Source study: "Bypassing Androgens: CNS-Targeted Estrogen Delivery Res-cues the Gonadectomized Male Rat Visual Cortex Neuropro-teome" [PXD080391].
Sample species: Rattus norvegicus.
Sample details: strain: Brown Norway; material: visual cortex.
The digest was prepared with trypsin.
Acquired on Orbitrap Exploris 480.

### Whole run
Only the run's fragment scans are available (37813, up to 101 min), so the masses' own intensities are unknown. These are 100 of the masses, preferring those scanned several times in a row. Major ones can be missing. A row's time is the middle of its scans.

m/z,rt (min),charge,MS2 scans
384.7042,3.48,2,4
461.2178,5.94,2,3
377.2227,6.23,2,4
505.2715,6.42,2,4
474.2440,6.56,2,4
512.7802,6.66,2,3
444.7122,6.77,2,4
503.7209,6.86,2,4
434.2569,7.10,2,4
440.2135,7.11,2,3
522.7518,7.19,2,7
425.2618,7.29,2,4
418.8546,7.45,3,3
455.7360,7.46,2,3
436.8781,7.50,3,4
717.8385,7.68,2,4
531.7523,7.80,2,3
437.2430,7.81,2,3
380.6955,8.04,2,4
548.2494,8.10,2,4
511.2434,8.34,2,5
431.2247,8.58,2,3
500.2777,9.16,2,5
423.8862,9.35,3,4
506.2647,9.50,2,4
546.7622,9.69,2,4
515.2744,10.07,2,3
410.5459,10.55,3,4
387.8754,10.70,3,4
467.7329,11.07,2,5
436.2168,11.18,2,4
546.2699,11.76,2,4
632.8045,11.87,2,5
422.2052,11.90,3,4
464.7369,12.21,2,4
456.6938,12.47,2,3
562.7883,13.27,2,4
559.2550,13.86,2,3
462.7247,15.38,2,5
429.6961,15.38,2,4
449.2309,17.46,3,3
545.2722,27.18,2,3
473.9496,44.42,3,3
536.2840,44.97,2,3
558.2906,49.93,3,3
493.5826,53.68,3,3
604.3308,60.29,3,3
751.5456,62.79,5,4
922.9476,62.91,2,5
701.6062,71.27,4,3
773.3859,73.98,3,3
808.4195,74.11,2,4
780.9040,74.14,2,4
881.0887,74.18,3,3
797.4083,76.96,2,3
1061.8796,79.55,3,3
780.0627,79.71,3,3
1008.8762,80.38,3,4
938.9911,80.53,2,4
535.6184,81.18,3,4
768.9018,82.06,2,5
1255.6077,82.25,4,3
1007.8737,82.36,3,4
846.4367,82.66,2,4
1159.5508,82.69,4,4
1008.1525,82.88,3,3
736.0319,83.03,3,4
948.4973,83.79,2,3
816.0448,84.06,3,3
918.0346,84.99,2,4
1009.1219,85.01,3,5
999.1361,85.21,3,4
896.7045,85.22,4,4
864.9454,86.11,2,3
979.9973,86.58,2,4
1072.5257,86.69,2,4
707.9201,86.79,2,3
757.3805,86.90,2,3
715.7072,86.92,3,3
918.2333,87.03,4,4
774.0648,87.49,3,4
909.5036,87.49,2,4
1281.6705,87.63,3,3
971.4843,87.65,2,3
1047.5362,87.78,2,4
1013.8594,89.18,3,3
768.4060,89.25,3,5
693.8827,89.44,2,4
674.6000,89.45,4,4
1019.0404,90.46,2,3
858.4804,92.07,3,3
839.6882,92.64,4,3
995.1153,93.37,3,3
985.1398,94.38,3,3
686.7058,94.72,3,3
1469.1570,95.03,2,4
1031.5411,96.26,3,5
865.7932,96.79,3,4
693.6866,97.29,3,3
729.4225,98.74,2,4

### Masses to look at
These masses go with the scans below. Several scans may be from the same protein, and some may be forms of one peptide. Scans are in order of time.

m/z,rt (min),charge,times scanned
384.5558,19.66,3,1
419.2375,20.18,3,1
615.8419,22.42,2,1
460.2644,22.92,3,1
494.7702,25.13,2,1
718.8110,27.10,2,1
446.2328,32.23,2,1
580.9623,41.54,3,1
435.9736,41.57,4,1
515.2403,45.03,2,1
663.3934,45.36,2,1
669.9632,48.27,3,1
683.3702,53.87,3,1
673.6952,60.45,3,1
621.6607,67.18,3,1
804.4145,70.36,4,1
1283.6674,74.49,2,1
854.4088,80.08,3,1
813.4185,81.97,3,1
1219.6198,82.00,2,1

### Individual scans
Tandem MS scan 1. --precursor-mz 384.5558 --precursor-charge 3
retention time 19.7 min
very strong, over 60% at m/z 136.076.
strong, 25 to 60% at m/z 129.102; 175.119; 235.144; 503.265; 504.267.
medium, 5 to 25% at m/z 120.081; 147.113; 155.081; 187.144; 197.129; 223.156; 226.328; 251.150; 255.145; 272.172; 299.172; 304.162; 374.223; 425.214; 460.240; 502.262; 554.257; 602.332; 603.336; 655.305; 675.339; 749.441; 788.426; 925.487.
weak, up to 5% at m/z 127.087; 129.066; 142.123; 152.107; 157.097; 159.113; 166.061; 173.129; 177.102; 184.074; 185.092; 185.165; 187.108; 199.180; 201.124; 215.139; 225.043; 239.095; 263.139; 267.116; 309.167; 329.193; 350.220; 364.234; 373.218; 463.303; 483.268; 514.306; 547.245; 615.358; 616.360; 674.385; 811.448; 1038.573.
Assignments:
y1 +R 175.119
y2 +E 304.162
y4 +QD 547.245
y5 +K 675.339
y6 +I 788.426
y7 +H 925.487
y7 3+ 309.167
y8 +L 1038.573
b3 +ILH 364.234
a2 199.180
Best match: ILHIKQDER
Chance of being right: 0.90
From: Neural cell adhesion molecule L1 (L1cam, Q05695)
Probable second peptide in the scan: HIVIATGGRPK/3 at m/z 383.57, with y1 147.113, b2 251.150, b3 350.220, b4 463.303, y5 514.306, y6 615.358

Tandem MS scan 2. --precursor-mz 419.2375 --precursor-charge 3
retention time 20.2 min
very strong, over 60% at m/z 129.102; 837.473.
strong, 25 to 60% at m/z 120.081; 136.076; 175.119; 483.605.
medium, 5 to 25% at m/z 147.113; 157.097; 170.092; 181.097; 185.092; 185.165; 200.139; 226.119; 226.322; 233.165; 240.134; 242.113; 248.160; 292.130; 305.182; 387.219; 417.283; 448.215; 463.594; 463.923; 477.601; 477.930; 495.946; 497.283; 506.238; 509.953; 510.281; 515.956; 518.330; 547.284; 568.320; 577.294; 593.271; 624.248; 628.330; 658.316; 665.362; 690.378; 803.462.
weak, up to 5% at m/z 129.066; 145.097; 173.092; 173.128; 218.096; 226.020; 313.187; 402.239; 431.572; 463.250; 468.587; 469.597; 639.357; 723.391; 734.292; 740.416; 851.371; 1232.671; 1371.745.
Assignments:
y1 +K 147.113
y3 +SA 305.182
y4 +P 402.239
y8 803.462
y1-H2O 129.102
a2 200.139
Best match: INPQSSVKPSAK
Chance of being right: 0.90
From: COP9 signalosome subunit 7A (Cops7a, A0A8I5ZU93)

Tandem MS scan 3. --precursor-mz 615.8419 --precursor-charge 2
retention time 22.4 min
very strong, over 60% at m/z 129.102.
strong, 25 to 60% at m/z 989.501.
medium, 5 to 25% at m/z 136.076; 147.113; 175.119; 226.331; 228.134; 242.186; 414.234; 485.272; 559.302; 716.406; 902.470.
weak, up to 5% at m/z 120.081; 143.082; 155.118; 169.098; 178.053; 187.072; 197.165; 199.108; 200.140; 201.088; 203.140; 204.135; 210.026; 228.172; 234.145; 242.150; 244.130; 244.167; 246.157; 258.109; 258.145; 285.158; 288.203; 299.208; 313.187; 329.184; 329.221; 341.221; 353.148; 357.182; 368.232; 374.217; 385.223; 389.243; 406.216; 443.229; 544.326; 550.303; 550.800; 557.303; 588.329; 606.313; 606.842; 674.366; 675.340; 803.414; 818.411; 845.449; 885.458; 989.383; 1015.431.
Assignments:
y1 +R 175.119
y2 +A 246.157
y5 +ANI 544.326
y7 +TA 716.406
y8 +E 845.449
y9 +G 902.470
y10 +S 989.501
y11 2+ +K 559.302
b2 +LK 242.186
b3 +S 329.221
y9-NH3 2+ 443.229
y11-H2O 2+ 550.303
b4-H2O 368.232
precursor-H2O 2+ 606.842
int(TAA) 244.130
y11-H2O 2+ iso1 550.800
Best match: LKSGETAANIAR
Chance of being right: 0.99
From: Adhesion G protein-coupled receptor L3 (Adgrl3, Q9Z173)

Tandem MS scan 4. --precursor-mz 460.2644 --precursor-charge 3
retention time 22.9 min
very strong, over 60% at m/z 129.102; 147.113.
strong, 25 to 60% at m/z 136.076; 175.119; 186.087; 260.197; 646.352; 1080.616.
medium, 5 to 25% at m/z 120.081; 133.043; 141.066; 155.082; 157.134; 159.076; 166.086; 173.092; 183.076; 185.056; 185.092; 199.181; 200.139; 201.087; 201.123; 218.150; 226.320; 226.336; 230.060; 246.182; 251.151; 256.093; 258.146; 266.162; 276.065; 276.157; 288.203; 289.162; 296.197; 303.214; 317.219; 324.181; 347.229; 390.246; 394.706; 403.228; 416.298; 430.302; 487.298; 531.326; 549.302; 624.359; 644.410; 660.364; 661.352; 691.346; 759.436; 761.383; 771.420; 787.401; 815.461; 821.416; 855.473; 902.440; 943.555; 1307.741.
Assignments:
y1 +K 147.113
y2 +L 260.197
y3 +G 317.219
y4 +L 430.302
y7 +EQQ 815.461
y8 +K 943.555
y9 +H 1080.616
y11 +NL 1307.741
b2 +AN 186.087
y1-H2O 129.102
Best match: ANLHKEQQLGLK
Chance of being right: 0.99
From: COP9 signalosome subunit 7A (Cops7a, A0A8I5ZU93)

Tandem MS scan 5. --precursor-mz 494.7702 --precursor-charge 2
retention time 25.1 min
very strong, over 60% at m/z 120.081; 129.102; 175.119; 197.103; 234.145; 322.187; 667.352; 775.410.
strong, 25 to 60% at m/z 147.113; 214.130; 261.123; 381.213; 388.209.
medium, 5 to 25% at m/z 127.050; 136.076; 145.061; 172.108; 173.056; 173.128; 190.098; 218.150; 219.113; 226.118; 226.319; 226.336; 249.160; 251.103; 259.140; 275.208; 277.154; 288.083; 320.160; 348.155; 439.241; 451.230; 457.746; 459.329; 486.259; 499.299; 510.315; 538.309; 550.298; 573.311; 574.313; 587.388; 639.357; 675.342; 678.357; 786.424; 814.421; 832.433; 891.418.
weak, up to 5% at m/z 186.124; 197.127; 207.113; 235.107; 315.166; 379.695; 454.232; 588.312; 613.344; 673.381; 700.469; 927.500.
Assignments:
y1 +R 175.119
y2 +F 322.187
y3 +E 451.230
y4 +V 550.298
y5 +Q 678.357
y6 +P 775.410
y6 2+ 388.209
b2 +GR 214.130
b4 +PQ 439.241
b5 +V 538.309
b6 +E 667.352
b7 +F 814.421
y6-NH3 2+ 379.695
y7-NH3 2+ 457.746
b2-NH3 197.103
a5 510.315
a6 639.357
a7 786.424
precursor-NH3 2+ 486.259
int(PQ) 226.118
int(PQVE) 454.232
imm. F 120.081
Best match: GRPQVEFR
Chance of being right: 0.99
From: Neural cell adhesion molecule L1 (L1cam, Q05695)

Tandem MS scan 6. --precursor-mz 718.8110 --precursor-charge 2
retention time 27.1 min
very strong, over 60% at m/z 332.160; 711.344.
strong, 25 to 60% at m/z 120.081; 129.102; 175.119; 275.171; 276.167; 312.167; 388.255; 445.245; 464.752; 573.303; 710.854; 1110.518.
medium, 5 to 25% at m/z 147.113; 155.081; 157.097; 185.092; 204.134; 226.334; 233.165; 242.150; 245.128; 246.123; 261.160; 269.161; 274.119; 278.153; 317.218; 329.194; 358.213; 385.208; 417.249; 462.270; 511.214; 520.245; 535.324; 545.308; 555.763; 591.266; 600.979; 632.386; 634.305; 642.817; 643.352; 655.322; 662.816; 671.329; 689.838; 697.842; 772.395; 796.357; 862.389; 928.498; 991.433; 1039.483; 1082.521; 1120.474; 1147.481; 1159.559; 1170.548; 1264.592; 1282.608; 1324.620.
Assignments:
y1 +R 175.119
y4 +ELQ 545.308
y7 +DDS 862.389
y8 +E 991.433
y9 +E 1120.474
Best match: ASGTEEDDSELQR
Chance of being right: 0.90
From: Nuclear cap-binding protein subunit 3 (Ncbp3, D3ZXL5)

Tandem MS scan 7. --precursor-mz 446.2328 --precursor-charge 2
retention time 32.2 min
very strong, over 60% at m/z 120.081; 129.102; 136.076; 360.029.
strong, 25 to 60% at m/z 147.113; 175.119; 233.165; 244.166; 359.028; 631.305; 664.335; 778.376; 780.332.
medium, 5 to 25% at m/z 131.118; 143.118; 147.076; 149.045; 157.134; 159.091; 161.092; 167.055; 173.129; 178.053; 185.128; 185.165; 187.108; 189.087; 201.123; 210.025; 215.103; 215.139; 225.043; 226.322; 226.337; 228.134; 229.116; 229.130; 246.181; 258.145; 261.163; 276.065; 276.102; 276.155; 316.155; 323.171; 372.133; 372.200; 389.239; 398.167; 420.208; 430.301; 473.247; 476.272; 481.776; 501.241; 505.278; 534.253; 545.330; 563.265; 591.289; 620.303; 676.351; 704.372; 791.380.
Assignments:
y1 +K 147.113
y2 +E 276.155
y3 +I 389.239
y4 +S 476.272
y6 +GM 664.335
y7 +N 778.376
b2 +IN 228.134
y1-H2O 129.102
y2-H2O 258.145
Best match: INGMSIEK
Chance of being right: 0.99
From: Neural cell adhesion molecule L1 (L1cam, Q05695)

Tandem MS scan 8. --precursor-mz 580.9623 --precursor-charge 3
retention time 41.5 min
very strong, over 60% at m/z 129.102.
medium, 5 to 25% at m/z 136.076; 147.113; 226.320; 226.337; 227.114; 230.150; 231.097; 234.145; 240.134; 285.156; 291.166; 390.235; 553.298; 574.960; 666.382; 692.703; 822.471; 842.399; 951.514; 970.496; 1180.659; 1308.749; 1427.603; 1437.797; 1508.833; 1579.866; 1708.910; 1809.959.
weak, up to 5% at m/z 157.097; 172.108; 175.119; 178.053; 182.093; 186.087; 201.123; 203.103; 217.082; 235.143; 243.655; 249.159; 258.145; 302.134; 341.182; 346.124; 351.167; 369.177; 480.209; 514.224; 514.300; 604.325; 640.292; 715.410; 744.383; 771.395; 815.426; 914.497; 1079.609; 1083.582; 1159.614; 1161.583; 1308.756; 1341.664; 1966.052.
Assignments:
y2 +HA 227.114
y5 +GTE 514.224
y8 +KAE 842.399
y9 +K 970.496
y10 +I 1083.582
y12 +EE 1341.664
b7 771.395
b9 2+ +KK 514.300
b2-H2O 182.093
b6-H2O 640.292
a2 172.108
precursor-H2O 3+ 574.960
Best match: QALSEEIKKAEGTEHA
Chance of being right: 0.90
From: Guanylate kinase (Guk1, A6HEY0)

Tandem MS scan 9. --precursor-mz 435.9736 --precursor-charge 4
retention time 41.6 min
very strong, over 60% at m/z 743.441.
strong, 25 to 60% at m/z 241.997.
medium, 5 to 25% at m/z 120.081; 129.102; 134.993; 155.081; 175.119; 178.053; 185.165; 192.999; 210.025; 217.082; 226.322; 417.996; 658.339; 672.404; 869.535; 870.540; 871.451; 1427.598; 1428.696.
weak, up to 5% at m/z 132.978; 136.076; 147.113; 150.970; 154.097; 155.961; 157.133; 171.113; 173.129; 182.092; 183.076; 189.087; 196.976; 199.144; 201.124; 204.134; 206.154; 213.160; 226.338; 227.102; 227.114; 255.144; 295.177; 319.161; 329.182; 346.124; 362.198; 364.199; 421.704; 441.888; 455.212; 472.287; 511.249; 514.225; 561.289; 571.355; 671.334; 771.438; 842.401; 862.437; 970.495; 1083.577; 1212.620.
The same neutral mass as scan 8, at another charge and at about the same time. The peaks in common include scan 8's y2, y5, y8, y9 and y10.
Assignments:
y2 +HA 227.114
y5 +GTE 514.225
y8 +KAE 842.401
y8 2+ 421.704
y9 +K 970.495
y10 +I 1083.577
y11 +E 1212.620
y12 2+ +E 671.334
y13 +S 1428.696
b2-H2O 182.092
b2-NH3 183.076
b3-H2O 295.177
b5-H2O 511.249
Best match: QALSEEIKKAEGTEHA
Chance of being right: 0.90
From: Guanylate kinase (Guk1, A6HEY0)

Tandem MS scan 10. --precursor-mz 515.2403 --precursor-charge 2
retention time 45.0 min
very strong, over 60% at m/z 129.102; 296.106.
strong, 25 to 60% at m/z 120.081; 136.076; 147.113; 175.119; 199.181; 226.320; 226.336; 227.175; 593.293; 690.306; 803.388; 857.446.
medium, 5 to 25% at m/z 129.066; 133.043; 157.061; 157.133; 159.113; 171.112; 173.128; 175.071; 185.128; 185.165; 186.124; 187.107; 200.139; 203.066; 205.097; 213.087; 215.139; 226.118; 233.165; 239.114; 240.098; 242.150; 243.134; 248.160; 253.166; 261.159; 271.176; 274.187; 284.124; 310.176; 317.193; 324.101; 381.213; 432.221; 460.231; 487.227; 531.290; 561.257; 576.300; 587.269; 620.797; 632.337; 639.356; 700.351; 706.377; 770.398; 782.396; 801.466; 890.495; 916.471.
Assignments:
y1 +K 147.113
y2 +Y 310.176
y3 +A 381.213
y5 +PD 593.293
y6 +L 706.377
b2 +C[Carbamidomethyl]Y 324.101
y1-H2O 129.102
a1 133.043
a2 296.106
int(PDA) 284.124
imm. Y 136.076
Best match: C[Carbamidomethyl]YLPDAYK
Chance of being right: 0.99
From: Adhesion G protein-coupled receptor L3 (Adgrl3, Q9Z173)

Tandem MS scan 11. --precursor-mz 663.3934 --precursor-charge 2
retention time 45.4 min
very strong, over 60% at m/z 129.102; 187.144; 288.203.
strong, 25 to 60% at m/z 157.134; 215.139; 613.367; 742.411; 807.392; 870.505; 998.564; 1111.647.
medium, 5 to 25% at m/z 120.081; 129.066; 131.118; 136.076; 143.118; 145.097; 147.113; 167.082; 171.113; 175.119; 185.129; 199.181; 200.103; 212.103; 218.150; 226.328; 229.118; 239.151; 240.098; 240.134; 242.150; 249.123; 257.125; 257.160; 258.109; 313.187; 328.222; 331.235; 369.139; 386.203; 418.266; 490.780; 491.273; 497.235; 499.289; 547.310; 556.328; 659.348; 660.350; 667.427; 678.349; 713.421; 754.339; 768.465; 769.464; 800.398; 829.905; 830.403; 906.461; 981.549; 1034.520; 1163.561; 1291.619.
Assignments:
y1 +R 175.119
y2 +L 288.203
y5 +PID 613.367
y6 +E 742.411
y7 +K 870.505
y8 +Q 998.564
y9 +I 1111.647
y9 2+ 556.328
b2 +TI 215.139
b3 +I 328.222
b6 +QKE 713.421
y3-NH3 386.203
y4-NH3 499.289
y8-H2O 2+ 490.780
y8-NH3 2+ 491.273
a2 187.144
int(ID) 229.118
int(IQ) 242.150
int(QK) 257.160
Best match: TIIQKEPIDLR
Chance of being right: 0.99
From: Neural cell adhesion molecule L1 (L1cam, Q05695)
Probable second peptide in the scan: LAQQEKQEQVEMESLAK/3 at m/z 663.67, with y1 147.113, b2 185.129, y2 218.150, b3 313.187, y3 331.235, y4 418.266, y5 547.310, y6 678.349, y7 807.392, y8 906.461, y9 1034.520, y10 1163.561, y11 1291.619

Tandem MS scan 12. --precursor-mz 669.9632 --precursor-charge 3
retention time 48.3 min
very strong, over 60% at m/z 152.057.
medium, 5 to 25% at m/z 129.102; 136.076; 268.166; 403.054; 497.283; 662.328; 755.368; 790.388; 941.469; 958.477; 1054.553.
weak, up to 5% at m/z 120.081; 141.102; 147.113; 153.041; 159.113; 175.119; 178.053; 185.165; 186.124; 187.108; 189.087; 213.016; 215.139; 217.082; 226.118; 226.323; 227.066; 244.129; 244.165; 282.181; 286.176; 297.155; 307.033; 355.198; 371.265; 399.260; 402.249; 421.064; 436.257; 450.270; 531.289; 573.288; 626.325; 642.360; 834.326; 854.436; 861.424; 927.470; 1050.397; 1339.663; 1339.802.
Assignments:
y1 +R 175.119
y3 +NI 402.249
y4 +E 531.289
y5 +M 662.328
y6 +Q 790.388
y7 +A 861.424
y8 +P 958.477
b2 +TD 217.082
b5 +DKI 573.288
b9 1050.397
a2 189.087
int(PAQ) 297.155
Best match: TDDKIC[Carbamidomethyl]DSDPAQMENIR
Chance of being right: 0.99
From: Adhesion G protein-coupled receptor L3 (Adgrl3, Q9Z173)
Probable second peptide in the scan: VSVISVEEPPQR/2 at m/z 670.36, with b2 187.108, b3 286.176, b4 399.260, y4 497.283, y5 626.325, y6 755.368, y7 854.436, y8 941.469, y9 1054.553

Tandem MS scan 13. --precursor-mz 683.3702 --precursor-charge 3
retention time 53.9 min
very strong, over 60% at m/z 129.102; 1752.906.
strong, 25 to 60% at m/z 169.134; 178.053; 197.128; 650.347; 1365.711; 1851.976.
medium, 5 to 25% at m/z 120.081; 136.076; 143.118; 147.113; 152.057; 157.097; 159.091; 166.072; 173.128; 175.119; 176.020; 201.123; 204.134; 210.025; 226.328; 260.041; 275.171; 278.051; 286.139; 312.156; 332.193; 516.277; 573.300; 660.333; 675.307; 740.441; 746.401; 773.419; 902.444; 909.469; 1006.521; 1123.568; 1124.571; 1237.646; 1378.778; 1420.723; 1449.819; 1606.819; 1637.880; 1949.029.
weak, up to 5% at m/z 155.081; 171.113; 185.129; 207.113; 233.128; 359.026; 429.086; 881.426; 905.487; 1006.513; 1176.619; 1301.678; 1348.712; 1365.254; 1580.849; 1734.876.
Assignments:
y1 +K 147.113
y2 +G 204.134
y3 +A 275.171
y4 +G 332.193
y6 +PS 516.277
y7 +G 573.300
y8 +S 660.333
y9 +L 773.419
y15 1378.778
y16 +A 1449.819
y17 +M 1580.849
y18 +G 1637.880
y19 +D 1752.906
y20 +V 1851.976
y21 +P 1949.029
y21 3+ 650.347
b2 +VP 197.128
b12 1176.619
y1-H2O 129.102
a2 169.134
int(PVD) 312.156
Best match: VPVDGMAGPRPVVLSGPSGAGK
Chance of being right: 0.99
From: Guanylate kinase (Guk1, A6HEY0)

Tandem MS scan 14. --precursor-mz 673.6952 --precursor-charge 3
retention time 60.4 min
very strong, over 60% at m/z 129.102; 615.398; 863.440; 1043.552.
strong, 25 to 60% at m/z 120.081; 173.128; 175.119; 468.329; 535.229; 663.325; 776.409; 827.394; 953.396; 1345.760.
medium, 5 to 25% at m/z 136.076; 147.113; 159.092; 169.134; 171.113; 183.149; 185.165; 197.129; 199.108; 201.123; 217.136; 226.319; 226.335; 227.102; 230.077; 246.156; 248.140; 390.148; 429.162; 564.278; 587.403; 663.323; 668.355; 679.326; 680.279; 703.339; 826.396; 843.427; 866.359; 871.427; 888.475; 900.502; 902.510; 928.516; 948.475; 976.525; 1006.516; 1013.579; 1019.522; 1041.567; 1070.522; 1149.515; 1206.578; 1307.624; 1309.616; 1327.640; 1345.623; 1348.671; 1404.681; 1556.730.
Assignments:
y1 +R 175.119
y2 +A 246.156
y4 +C[Carbamidomethyl]E 535.229
y5 +K 663.325
y6 +L 776.409
y7 +S 863.440
y8 +I 976.525
y10 +DD 1206.578
y11 +T 1307.624
y12 +P 1404.681
b4 468.329
b5 +F 615.398
b9 1043.552
a5 587.403
int(PT-CO) 171.113
int(IS-CO) 173.128
int(PT) 199.108
int(IS) 201.123
int(PTDD) 429.162
imm. F 120.081
Best match: RLVVFPTDDISLKC[Carbamidomethyl]EAR
Chance of being right: 0.99
From: Neural cell adhesion molecule L1 (L1cam, Q05695)

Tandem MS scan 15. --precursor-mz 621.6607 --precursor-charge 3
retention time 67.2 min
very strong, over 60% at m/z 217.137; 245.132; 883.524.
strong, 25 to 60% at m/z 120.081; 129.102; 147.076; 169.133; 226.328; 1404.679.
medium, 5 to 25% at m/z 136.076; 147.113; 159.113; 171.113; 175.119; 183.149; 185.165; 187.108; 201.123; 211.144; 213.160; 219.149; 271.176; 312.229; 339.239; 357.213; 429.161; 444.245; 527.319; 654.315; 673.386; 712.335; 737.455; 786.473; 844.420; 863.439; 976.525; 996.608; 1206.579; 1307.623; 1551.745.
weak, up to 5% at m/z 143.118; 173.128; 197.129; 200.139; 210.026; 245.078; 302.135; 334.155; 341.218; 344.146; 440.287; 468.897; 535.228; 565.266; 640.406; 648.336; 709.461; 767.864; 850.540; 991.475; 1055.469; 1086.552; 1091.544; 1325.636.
Relative to scan 14, this peptide measures about 156.10 Da lighter. The peaks in common include scan 14's y1, y4, y7, y8, y10, y11 and y12. Moved by the same mass: that scan's b4 to 312.229 (b3 here).
Assignments:
y1 +R 175.119
y4 +C[Carbamidomethyl]EA 535.228
y7 +SLK 863.439
y8 +I 976.525
y9 +D 1091.544
y10 +D 1206.579
y11 +T 1307.623
y11 2+ 654.315
y12 +P 1404.679
y13 +F 1551.745
b2 +LV 213.160
b3 +V 312.229
y13-NH3 2+ 767.864
a2 185.165
int(DDI) 344.146
int(PTDD) 429.161
imm. F 120.081
Best match: LVVFPTDDISLKC[Carbamidomethyl]EAR
Chance of being right: 0.99
From: Neural cell adhesion molecule L1 (L1cam, Q05695)
Probable second peptide in the scan: IMIPLKTSPLQ/2 at m/z 620.87, with y1 147.076, b2 245.132, y3 357.213, y4 444.245, y6 673.386, y7 786.473, y8 883.524, y9 996.608

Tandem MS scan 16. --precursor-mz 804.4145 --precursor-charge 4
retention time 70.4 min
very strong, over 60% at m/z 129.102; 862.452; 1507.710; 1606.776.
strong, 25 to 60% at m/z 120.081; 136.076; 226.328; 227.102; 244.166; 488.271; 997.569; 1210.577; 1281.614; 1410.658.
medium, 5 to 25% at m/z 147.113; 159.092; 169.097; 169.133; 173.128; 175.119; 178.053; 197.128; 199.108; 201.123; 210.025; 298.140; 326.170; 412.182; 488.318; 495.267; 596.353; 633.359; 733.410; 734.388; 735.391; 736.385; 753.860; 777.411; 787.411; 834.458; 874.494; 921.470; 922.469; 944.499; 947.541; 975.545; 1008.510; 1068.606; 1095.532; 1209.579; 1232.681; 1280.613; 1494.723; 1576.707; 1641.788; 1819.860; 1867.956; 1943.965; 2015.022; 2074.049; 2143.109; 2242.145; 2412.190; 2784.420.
Assignments:
y1 +K 147.113
y6 633.359
y8 +QL 874.494
y12 1232.681
y18 1867.956
y19 +F 2015.022
y20 +K 2143.109
y26 2784.420
b2 +LS 201.123
y1-H2O 129.102
a2 173.128
imm. F 120.081
Best match: LSTEGNLEDLKFPENTGHGSTIQLSANTLK
Chance of being right: 0.90
From: Adhesion G protein-coupled receptor L3 (Adgrl3, Q9Z173)

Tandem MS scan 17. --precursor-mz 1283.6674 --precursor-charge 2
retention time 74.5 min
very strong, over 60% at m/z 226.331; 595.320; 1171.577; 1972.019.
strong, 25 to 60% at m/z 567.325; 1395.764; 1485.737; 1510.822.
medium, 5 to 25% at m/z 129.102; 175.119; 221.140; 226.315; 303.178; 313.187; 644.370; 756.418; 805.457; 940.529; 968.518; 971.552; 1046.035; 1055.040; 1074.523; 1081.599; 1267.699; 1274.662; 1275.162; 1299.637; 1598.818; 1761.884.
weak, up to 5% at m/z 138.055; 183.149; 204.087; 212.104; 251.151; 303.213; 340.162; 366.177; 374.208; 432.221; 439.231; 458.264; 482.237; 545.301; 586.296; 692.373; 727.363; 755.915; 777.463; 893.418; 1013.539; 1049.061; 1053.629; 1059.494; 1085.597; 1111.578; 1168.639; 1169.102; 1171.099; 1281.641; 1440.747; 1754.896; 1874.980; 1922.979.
Assignments:
y1 +R 175.119
y2 +Q 303.178
y3 +E 432.221
y4 +L 545.301
y5 +V 644.370
y9 1074.523
y10 +P 1171.577
y11 +Q 1299.637
y13 +SV 1485.737
y14 +I 1598.818
y15 +Y 1761.884
y16 +I 1874.980
y17 +P 1972.019
y18 2+ +H 1055.040
y19 2+ +L 1111.578
y20 2+ +D 1169.102
b4 458.264
b5 +H 595.320
b6 +P 692.373
b7 +I 805.457
b8 +Y 968.518
b9 +I 1081.599
b10 +S 1168.639
b11 +V 1267.699
b12 +Q 1395.764
b17 1922.979
y18-H2O 2+ 1046.035
a5 567.325
a7 777.463
a8 940.529
precursor-H2O 2+ 1274.662
precursor-NH3 2+ 1275.162
int(LH) 251.151
int(DLH) 366.177
int(PIY) 374.208
Best match: KTDLHPIYISVQPPSMDVLEQR
Chance of being right: 0.99
From: Guanylate kinase (Guk1, A6HEY0)

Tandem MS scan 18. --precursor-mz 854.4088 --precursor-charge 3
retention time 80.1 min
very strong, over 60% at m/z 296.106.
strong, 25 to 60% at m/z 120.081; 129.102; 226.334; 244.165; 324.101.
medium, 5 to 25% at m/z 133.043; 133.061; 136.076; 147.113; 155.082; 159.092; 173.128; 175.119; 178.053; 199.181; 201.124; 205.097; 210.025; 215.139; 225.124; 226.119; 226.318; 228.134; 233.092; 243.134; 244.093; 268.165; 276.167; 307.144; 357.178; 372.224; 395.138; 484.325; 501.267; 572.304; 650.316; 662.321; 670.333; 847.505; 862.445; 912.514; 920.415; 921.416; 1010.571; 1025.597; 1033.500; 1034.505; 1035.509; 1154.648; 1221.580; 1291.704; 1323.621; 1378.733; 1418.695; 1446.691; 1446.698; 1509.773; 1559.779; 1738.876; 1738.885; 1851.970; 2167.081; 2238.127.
Assignments:
y1 +K 147.113
y2 +P 244.165
y4 +GA 372.224
y5 +E 501.267
y6 +A 572.304
y9 +QLV 912.514
y10 +I 1025.597
y11 +E 1154.648
y12 +H 1291.704
y13 +S 1378.733
y14 +M 1509.773
y17 +GTA 1738.876
y18 +L 1851.970
y21 +SNN 2167.081
y22 +A 2238.127
b2 +C[Carbamidomethyl]Y 324.101
b3 +A 395.138
y1-H2O 129.102
a1 133.043
a2 296.106
int(EI-CO) 215.139
int(EI-H2O) 225.124
int(GAP) 226.119
int(NL) 228.134
int(EI) 243.134
int(VAEG) 357.178
imm. Y 136.076
Best match: C[Carbamidomethyl]YASNNLGTAMSHEIQLVAEGAPK
Chance of being right: 0.99
From: Neural cell adhesion molecule L1 (L1cam, Q05695)

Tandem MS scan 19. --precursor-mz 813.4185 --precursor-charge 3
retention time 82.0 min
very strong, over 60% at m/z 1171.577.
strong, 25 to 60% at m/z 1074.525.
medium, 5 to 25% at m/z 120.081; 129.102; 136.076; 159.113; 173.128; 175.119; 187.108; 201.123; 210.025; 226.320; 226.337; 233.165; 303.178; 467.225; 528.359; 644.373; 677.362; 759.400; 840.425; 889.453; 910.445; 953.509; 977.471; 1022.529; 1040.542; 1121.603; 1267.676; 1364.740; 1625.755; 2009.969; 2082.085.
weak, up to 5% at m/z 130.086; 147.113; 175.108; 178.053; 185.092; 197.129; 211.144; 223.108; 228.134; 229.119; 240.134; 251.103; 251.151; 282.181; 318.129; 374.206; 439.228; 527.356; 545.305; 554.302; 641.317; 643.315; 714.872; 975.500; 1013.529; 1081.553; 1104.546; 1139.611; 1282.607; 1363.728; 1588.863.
Compared with scan 17, the neutral mass is about 128.09 Da lighter. Recurring here: scan 17's y1, y2, y4, y5, y9 and y10. Moved by the same mass: that scan's b5 to 467.225 (b4 here), b7 to 677.362 (b6 here), b8 to 840.425 (b7 here), b9 to 953.509 (b8 here), b10 to 1040.542 (b9 here).
Assignments:
y1 +R 175.119
y2 +Q 303.178
y4 +LE 545.305
y5 +V 644.373
y6 +D 759.400
y8 +SM 977.471
y9 +P 1074.525
y10 +P 1171.577
b4 467.225
b6 +PI 677.362
b7 +Y 840.425
b8 +I 953.509
b9 +S 1040.542
b10 +V 1139.611
b11 +Q 1267.676
y11-NH3 1282.607
y11-H2O 2+ 641.317
b9-H2O 1022.529
b10-H2O 1121.603
a4 439.228
int(SV-CO) 159.113
int(IS-CO) 173.128
int(PS) 185.092
int(SV) 187.108
int(IS) 201.123
int(PI) 211.144
int(VQ) 228.134
int(DL) 229.119
int(LH) 251.151
int(PIY) 374.206
int(PSMDVL) 643.315
imm. Y 136.076
Best match: TDLHPIYISVQPPSMDVLEQR
Chance of being right: 0.99
From: Guanylate kinase (Guk1, A6HEY0)

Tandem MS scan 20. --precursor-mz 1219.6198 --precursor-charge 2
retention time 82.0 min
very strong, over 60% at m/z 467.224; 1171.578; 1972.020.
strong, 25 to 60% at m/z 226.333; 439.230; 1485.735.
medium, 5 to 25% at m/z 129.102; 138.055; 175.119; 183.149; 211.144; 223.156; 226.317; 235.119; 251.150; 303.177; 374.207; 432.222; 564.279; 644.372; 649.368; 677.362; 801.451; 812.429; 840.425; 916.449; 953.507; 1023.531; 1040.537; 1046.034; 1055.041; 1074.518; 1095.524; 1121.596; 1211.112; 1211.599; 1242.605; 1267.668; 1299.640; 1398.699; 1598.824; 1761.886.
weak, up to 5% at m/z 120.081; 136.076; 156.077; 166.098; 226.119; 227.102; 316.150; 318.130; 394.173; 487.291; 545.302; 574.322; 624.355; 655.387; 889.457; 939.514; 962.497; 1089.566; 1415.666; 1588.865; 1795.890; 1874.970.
Same neutral mass as scan 19, at another charge and at about the same time. The peaks in common include scan 19's b9, b11, y1, y2, y4, y5, y9 and y10.
Assignments:
y1 +R 175.119
y2 +Q 303.177
y3 +E 432.222
y4 +L 545.302
y5 +V 644.372
y9 1074.518
y10 +P 1171.578
y11 +Q 1299.640
y12 +V 1398.699
y13 +S 1485.735
y14 +I 1598.824
y15 +Y 1761.886
y16 +I 1874.970
y17 +P 1972.020
y18 2+ +H 1055.041
b4 467.224
b5 +P 564.279
b6 +I 677.362
b7 +Y 840.425
b8 +I 953.507
b9 +S 1040.537
b11 +VQ 1267.668
y18-H2O 2+ 1046.034
b10-H2O 1121.596
a4 439.230
a6 649.368
a7 812.429
precursor-NH3 2+ 1211.112
int(PI-CO) 183.149
int(PI) 211.144
int(LH-CO) 223.156
int(QP) 226.119
int(HP) 235.119
int(LH) 251.150
int(PIY) 374.207
int(PIYI) 487.291
int(PIYIS) 574.322
imm. Y 136.076
Best match: TDLHPIYISVQPPSMDVLEQR
Chance of being right: 0.99
From: Guanylate kinase (Guk1, A6HEY0)

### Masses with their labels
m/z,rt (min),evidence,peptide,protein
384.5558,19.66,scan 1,ILHIKQDER,L1cam
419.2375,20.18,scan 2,INPQSSVKPSAK,Cops7a
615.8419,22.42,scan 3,LKSGETAANIAR,Adgrl3
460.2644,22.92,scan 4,ANLHKEQQLGLK,Cops7a
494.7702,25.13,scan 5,GRPQVEFR,L1cam
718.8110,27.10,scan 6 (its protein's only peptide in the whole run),ASGTEEDDSELQR,Ncbp3 (rests on one peptide)
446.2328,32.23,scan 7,INGMSIEK,L1cam
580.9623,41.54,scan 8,QALSEEIKKAEGTEHA,Guk1
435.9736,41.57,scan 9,QALSEEIKKAEGTEHA,Guk1
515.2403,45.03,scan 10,C[Carbamidomethyl]YLPDAYK,Adgrl3
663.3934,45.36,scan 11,TIIQKEPIDLR,L1cam
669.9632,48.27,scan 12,TDDKIC[Carbamidomethyl]DSDPAQMENIR,Adgrl3
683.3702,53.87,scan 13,VPVDGMAGPRPVVLSGPSGAGK,Guk1
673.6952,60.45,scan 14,RLVVFPTDDISLKC[Carbamidomethyl]EAR,L1cam
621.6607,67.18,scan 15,LVVFPTDDISLKC[Carbamidomethyl]EAR,L1cam
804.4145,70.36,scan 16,LSTEGNLEDLKFPENTGHGSTIQLSANTLK,Adgrl3
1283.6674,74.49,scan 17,KTDLHPIYISVQPPSMDVLEQR,Guk1
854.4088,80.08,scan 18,C[Carbamidomethyl]YASNNLGTAMSHEIQLVAEGAPK,L1cam
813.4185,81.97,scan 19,TDLHPIYISVQPPSMDVLEQR,Guk1
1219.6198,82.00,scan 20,TDLHPIYISVQPPSMDVLEQR,Guk1

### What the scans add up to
- Scans 1, 5, 7, 11, 14, 15 and 18: 7 peptides of Neural cell adhesion molecule L1 (L1cam, Q05695). These scans cover residues 44-68, 113-136, 175-183, 217-227 and 367-374 of its 1259 residues.
- Scans 2 and 4: 2 peptides of COP9 signalosome subunit 7A (Cops7a, A0A8I5ZU93). These scans cover residues 209-220 and 280-291 of its 291 residues.
- Scans 3, 10, 12 and 16: 4 peptides of Adhesion G protein-coupled receptor L3 (Adgrl3, Q9Z173). These scans cover residues 129-153, 629-640 and 771-800 of its 1550 residues.
- Scans 8, 9, 13, 17, 19 and 20: 4 peptides of Guanylate kinase (Guk1, A6HEY0). These scans cover residues 17-38, 133-154 and 204-219 of its 219 residues.